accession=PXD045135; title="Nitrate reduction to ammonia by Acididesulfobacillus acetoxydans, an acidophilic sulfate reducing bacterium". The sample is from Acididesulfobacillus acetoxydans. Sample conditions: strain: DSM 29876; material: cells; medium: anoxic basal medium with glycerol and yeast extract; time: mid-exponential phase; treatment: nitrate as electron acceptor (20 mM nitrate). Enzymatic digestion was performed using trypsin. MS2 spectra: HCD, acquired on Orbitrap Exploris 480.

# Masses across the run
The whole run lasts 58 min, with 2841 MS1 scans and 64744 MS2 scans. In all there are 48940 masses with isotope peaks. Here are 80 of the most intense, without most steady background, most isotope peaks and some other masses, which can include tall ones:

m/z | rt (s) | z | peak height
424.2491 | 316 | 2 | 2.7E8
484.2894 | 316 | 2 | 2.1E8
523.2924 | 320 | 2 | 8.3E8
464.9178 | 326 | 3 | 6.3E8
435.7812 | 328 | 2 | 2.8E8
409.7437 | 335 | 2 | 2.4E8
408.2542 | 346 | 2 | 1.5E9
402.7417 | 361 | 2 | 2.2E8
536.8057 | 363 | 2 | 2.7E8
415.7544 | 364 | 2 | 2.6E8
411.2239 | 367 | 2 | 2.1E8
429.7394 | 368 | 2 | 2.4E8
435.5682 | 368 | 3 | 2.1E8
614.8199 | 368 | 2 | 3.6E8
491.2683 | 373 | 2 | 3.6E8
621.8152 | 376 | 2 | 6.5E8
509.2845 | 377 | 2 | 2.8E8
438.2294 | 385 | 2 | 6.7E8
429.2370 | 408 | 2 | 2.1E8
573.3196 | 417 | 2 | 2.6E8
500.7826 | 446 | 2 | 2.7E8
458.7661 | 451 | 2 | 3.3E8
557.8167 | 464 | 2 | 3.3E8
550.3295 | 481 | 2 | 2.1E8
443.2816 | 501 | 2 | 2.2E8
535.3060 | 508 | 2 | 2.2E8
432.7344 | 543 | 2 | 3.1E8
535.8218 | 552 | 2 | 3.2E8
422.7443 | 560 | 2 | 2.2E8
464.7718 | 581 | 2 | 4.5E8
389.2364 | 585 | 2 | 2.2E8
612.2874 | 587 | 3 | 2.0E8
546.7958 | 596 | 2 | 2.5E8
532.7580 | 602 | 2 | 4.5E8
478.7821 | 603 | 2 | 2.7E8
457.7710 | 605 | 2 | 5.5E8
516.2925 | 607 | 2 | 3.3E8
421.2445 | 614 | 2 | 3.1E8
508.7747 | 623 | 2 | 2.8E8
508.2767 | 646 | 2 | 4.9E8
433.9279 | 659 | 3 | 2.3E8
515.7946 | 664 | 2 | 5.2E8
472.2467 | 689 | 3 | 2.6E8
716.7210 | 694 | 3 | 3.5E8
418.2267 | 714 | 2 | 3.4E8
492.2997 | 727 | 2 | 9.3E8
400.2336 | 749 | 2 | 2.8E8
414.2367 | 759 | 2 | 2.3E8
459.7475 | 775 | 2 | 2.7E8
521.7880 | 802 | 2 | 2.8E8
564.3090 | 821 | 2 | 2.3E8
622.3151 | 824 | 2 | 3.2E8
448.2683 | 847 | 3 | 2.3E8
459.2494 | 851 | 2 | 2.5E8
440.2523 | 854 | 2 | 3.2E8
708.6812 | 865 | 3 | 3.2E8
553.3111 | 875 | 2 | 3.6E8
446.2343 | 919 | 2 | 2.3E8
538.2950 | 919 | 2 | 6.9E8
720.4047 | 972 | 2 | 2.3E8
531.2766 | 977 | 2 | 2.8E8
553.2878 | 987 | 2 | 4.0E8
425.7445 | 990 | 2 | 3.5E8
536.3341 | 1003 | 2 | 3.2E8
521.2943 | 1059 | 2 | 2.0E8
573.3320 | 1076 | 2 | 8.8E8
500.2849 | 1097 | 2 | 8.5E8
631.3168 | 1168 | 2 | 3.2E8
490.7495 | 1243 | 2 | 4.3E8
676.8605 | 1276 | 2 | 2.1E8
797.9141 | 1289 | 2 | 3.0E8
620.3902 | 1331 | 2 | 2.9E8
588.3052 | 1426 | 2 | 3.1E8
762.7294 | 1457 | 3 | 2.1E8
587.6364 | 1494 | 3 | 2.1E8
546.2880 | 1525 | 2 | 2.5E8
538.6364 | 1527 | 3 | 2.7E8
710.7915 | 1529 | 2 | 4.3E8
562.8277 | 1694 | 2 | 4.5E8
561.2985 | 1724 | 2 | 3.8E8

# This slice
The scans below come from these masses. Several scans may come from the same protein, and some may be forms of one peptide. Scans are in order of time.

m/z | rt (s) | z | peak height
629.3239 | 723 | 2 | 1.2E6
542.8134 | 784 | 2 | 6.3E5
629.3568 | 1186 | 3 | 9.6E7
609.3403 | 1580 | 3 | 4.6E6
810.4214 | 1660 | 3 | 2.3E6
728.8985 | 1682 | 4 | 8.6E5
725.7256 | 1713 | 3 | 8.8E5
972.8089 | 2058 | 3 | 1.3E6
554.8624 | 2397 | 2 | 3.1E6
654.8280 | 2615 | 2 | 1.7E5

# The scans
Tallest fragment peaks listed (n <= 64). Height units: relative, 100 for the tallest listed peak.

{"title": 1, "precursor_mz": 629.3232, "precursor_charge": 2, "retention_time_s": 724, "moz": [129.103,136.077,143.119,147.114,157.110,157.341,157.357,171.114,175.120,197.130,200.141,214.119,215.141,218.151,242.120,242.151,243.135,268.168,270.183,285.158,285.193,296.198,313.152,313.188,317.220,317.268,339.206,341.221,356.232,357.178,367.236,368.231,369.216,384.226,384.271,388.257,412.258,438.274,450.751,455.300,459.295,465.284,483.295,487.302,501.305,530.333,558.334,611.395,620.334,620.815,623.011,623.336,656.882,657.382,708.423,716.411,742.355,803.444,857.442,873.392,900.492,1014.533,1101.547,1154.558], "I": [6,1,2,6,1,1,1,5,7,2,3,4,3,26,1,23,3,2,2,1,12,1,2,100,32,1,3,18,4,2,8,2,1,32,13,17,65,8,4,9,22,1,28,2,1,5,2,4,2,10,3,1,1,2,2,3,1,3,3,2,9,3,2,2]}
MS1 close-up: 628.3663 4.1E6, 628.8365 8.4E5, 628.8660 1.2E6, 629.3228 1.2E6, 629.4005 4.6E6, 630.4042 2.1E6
Peak annotations: 157.11: y1-H2O; 175.12: y1; 368.23: y3-NH3; 620.82: precursor-NH3++; 742.36: b6; 873.39: b7; 1101.55: y9
First choice: RNEVENMPLR
Estimated confidence: probable
Probable co-eluting peptide: IENPSGTAGVVGR/2 at m/z 628.84, with 243.14: b2; 357.18: b3; 487.30: y5; 558.33: y6; 900.49: y10; 1014.53: y11

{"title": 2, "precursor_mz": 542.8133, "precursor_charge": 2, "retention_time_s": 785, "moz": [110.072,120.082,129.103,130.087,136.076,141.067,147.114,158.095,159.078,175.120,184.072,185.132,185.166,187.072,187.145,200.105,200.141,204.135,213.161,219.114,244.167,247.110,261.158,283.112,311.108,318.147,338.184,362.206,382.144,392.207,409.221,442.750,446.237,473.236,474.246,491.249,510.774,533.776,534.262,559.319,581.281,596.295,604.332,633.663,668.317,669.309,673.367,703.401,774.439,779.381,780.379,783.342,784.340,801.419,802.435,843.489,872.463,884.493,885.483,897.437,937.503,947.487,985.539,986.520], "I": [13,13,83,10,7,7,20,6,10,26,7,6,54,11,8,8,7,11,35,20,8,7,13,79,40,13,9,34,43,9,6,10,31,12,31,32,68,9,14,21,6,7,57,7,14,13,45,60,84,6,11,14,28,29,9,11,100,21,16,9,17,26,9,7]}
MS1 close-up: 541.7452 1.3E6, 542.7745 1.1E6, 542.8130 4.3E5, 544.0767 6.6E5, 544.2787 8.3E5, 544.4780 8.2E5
Peak annotations: 158.10: y1-NH3; 175.12: y1; 185.17: a2; 213.16: b2; 392.21: y7-H2O++; 446.24: y4; 559.32: y5; 673.37: y6; 801.42: y7; 872.46: y8; 985.54: y9
First choice: VLAQNIAAER
Estimated confidence: secure
Probable co-eluting peptide: M(+15.99)YAVIETGGK/2 at m/z 542.77, with 147.11: y1; 204.14: y2; 261.16: y3; 311.11: b2; 362.21: y4; 382.14: b3; 491.25: y5; 604.33: y6; 703.40: y7; 774.44: y8; 937.50: y9

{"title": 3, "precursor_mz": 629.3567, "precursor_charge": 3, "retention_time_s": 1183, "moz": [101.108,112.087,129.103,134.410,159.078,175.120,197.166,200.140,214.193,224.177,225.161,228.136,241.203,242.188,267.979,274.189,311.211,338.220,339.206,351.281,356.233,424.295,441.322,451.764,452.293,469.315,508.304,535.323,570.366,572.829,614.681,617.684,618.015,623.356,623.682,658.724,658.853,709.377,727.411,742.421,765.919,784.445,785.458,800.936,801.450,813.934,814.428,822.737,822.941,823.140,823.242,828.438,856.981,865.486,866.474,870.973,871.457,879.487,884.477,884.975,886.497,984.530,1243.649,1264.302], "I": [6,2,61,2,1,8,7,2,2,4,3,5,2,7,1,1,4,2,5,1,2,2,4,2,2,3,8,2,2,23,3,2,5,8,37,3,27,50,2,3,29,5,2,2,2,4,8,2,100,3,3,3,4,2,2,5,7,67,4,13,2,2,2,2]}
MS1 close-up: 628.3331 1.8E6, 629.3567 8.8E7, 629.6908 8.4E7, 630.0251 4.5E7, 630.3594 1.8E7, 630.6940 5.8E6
Peak annotations: none made
First choice: unknown

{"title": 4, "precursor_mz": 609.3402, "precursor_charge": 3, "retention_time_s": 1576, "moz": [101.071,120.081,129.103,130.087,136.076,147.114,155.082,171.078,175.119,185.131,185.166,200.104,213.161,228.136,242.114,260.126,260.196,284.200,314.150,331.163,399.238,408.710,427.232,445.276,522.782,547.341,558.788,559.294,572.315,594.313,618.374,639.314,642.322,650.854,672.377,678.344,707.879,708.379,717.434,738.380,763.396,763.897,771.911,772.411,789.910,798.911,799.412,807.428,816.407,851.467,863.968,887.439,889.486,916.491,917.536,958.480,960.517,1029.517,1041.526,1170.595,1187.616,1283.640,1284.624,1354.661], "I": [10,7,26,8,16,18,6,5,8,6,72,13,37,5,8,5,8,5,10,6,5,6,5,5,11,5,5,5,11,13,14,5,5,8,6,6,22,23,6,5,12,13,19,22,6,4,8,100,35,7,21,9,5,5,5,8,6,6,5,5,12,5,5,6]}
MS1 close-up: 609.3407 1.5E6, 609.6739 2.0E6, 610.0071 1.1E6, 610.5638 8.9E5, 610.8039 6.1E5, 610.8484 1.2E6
Relative to scan 2, this peptide measures about 741.39 Da heavier. Shared peaks include that scan's b2. Moved by the same mass: that scan's y1 to 916.49 (y7 here), y4 to 1187.62 (y10 here).
Peak annotations: 101.07: imm Q; 129.10: y1-H2O; 130.09: y1-NH3; 147.11: y1; 185.13: int(LA); 185.17: a2; 200.10: int(AQ); 213.16: b2; 228.14: int(NI); 260.20: y2; 284.20: b3; 427.23: int(LAQN); 445.28: y4; 558.79: y9++; 559.29: y9++ M+1; 594.31: y10++; 650.85: y11++; 707.88: y12++; 708.38: y12++ M+1; 763.40: y13-NH3++; 763.90: y13-NH3++ M+1; 771.91: y13++; 772.41: y13++ M+1; 798.91: y14-NH3++; 799.41: y14-NH3++ M+1; 807.43: y14++; 863.97: y15++; 916.49: y7; 1170.60: y10-NH3; 1187.62: y10
First choice: VLAQNIAAERWENAIK
Estimated confidence: secure

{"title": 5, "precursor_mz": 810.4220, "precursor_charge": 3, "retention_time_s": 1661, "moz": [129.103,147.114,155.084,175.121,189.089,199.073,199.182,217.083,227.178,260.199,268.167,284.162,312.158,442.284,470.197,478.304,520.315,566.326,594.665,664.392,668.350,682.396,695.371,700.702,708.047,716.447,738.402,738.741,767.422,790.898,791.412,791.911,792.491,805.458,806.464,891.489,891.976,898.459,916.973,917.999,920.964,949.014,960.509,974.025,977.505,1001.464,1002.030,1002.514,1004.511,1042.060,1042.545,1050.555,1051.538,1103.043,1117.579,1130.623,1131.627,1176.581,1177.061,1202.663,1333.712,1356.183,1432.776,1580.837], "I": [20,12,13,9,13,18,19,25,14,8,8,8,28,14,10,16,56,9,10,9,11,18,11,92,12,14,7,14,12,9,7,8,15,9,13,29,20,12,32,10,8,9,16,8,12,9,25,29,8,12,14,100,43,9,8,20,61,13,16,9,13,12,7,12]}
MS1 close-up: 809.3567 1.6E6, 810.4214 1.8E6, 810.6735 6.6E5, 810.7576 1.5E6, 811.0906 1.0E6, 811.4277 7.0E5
Peak annotations: 129.10: y1-H2O; 147.11: y1; 189.09: a2; 199.07: b2-H2O; 217.08: b2; 260.20: y2; 268.17: int(LPG); 312.16: b3-H2O; 520.32: y4; 700.70: y19+++; 716.45: y6; 738.40: y20+++; 738.74: y20+++ M+1; 916.97: y16++; 960.51: y8; 1002.03: y18++; 1042.06: y19-NH3++; 1050.56: y19++; 1202.66: y10; 1333.71: y11; 1432.78: y12
First choice: DTLPGISQNAVMNKDEPVPYIK
Estimated confidence: secure

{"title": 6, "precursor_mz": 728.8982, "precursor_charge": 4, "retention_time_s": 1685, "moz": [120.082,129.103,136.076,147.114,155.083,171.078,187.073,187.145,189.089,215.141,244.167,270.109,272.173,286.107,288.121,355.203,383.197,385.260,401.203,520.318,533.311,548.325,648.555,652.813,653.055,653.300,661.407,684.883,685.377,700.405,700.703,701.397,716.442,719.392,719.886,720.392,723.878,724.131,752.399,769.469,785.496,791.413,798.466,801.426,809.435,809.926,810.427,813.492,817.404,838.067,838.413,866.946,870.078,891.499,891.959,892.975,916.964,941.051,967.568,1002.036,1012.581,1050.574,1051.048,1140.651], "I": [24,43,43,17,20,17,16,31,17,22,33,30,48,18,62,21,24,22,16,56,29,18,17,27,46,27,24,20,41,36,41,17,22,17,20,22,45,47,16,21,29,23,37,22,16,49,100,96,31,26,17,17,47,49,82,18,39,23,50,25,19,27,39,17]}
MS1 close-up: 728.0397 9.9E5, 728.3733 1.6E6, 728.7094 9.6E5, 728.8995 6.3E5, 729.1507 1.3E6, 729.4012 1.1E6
Against scan 5, this peptide measures about 483.32 Da heavier. Recurring here: that scan's y1, y4, y6, y18++ and y19+++. Moved by the same mass: that scan's b2 to 700.41 (b6 here).
Peak annotations: 129.10: y1-H2O; 136.08: imm Y; 147.11: y1; 187.15: a2; 215.14: b2; 355.20: int(PGIS); 520.32: y4; 700.41: b6; 700.70: y19+++; 716.44: y6; 752.40: y13++; 785.50: a7; 809.44: y14++; 810.43: y22+++; 813.49: b7; 967.57: b9; 1002.04: y18++
First choice: TILRDTLPGISQNAVMNKDEPVPYIK
Estimated confidence: probable
Probable co-eluting peptide: ADTLYYSGTAQNVHLYIPR/3 at m/z 728.03, with 187.07: b2; 272.17: y2; 288.12: b3; 385.26: y3; 548.33: y4; 661.41: y5; 798.47: y6

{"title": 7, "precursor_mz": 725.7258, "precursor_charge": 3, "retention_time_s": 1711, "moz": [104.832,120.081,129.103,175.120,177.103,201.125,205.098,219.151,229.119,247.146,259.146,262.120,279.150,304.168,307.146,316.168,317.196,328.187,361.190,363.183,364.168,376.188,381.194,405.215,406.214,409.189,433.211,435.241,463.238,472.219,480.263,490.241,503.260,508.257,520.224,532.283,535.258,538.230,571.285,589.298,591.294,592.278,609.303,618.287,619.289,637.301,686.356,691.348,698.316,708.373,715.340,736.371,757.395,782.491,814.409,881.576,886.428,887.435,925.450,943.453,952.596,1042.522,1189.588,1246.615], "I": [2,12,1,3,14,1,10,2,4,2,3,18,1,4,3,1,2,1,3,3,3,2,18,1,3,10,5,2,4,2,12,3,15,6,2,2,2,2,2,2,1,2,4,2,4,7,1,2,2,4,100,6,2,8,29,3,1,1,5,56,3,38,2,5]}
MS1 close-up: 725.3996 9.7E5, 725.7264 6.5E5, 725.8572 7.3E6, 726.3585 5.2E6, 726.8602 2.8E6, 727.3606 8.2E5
Peak annotations: 175.12: y1; 686.36: y6; 757.40: y7; 886.43: y8; 887.44: y8 M+1
First choice: LAPEHVLVLTSQEADADLPR with an M+1 precursor
Estimated confidence: uncertain
Alternative assignments: ADALDEALVRPGRFDRM(+15.99)VK (outside chance)

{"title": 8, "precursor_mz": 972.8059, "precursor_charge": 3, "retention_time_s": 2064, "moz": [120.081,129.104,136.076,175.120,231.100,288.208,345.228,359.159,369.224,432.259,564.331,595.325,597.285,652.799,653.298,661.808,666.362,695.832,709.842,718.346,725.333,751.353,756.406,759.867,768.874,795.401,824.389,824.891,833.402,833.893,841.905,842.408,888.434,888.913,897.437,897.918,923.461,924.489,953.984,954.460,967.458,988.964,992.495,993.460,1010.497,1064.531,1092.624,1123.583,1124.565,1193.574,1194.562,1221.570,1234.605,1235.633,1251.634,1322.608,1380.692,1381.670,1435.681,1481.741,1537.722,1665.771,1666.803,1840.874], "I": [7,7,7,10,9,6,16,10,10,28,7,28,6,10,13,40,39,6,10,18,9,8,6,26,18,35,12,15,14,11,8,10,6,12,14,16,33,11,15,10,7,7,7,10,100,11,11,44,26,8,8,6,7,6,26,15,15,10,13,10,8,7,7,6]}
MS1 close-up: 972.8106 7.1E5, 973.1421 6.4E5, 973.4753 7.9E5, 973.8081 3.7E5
Peak annotations: 136.08: imm Y; 175.12: y1; 231.10: int(TE); 288.21: y2; 345.23: y3; 359.16: int(TEQ); 432.26: y4; 595.33: y5; 597.29: b11++; 652.80: b12-H2O++; 653.30: b12-NH3++; 661.81: b12++; 666.36: y6; 709.84: b13-NH3++; 718.35: b13++; 725.33: b7; 759.87: b14-H2O++; 768.87: b14++; 795.40: y7; 824.39: b15-H2O++; 824.89: b15-NH3++; 833.40: b15++; 888.43: b16-H2O++; 888.91: b16-NH3++; 897.44: b16++; 923.46: y8; 953.98: b17++; 988.96: b18-NH3++; 992.50: y9-H2O; 993.46: y9-NH3; 1010.50: y9; 1064.53: b10; 1123.58: y10; 1193.57: b11; 1234.61: y11-NH3; 1251.63: y11; 1322.61: b12; 1380.69: y12; 1435.68: b13; 1481.74: y13; 1665.77: b15
First choice: NGPNGERPLEEELTEQLSQEAYSGIR
Estimated confidence: secure

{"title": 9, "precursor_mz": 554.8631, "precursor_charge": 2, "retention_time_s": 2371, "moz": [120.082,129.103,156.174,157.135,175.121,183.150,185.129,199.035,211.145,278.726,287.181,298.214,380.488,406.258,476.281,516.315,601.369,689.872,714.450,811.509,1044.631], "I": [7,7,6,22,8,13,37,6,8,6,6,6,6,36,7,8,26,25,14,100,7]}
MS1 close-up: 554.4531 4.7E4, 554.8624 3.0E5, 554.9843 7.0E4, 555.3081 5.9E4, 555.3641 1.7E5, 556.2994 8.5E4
Peak annotations: 157.14: a2; 175.12: y1; 183.15: int(LP-CO); 185.13: b2; 211.15: int(LP); 298.21: b3; 406.26: y7++; 601.37: y5; 714.45: y6; 811.51: y7
First choice: ALLPILDVVR
Estimated confidence: secure

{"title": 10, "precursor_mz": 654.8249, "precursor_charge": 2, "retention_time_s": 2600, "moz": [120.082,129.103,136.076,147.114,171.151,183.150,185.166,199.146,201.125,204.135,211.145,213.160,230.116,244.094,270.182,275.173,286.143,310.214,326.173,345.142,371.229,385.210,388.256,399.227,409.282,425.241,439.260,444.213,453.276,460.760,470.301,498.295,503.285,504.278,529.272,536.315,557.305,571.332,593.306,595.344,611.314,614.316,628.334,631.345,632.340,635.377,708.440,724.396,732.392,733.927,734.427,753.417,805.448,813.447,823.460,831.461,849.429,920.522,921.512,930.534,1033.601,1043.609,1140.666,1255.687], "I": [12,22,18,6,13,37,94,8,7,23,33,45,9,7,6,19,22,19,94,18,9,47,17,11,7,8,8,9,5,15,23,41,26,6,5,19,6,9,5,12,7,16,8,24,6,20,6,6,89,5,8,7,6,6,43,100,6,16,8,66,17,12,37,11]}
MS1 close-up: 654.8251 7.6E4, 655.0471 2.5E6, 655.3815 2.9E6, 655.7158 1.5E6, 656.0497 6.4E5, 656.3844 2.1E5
Peak annotations: 129.10: y1-H2O; 147.11: y1; 275.17: y2; 371.23: y3-NH3; 388.26: y3; 503.29: y4; 732.39: y7
First choice: MANM(+15.99)LAGTDIQK
Estimated confidence: favoured
Alternative assignments: M(+15.99)ANMLAGTDIQK (outside chance)
Probable co-eluting peptide: VIGDIPLDPLVVTQDLAGK/3 at m/z 655.05, with 204.14: y2; 213.16: b2; 270.18: b3; 385.21: b4; 498.30: b5; 595.34: b6; 631.35: y6; 823.46: b8; 831.46: y8; 930.53: y9; 1033.60: b10; 1043.61: y10; 1140.67: y11

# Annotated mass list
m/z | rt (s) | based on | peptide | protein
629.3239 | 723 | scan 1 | RNEVENMPLR | CRISPR-associated protein, TM1812 family (A0A8S0VYA6)
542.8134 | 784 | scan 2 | VLAQNIAAER | CRISPR-associated protein, TM1812 family (A0A8S0VYA6)
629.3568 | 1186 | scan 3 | no label | -
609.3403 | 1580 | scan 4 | VLAQNIAAERWENAIK | CRISPR-associated protein, TM1812 family (A0A8S0VYA6)
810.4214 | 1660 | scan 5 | DTLPGISQNAVMNKDEPVPYIK | CRISPR-associated protein, TM1812 family (A0A8S0VYA6)
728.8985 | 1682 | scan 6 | TILRDTLPGISQNAVMNKDEPVPYIK | CRISPR-associated protein, TM1812 family (A0A8S0VYA6)
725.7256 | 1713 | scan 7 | LAPEHVLVLTSQEADADLPR with an M+1 precursor (only a guess) | CRISPR-associated protein, TM1812 family (A0A8S0VYA6), if the peptide is right
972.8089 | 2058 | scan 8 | NGPNGERPLEEELTEQLSQEAYSGIR | CRISPR-associated protein, TM1812 family (A0A8S0VYA6)
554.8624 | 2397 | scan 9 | ALLPILDVVR | CRISPR-associated protein, TM1812 family (A0A8S0VYA6)
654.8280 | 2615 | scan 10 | MANM(+15.99)LAGTDIQK (site uncertain) | CRISPR-associated protein, TM1812 family (A0A8S0VYA6)

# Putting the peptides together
- Scans 1, 2, 4, 5, 6, 8, 9 and 10: 8 peptides of CRISPR-associated protein, TM1812 family (DEACI_0123, A0A8S0VYA6). These scans cover residues 66-91, 167-176, 256-291, 294-305 and 362-377 of its 603 residues. Scan 7 may belong here too.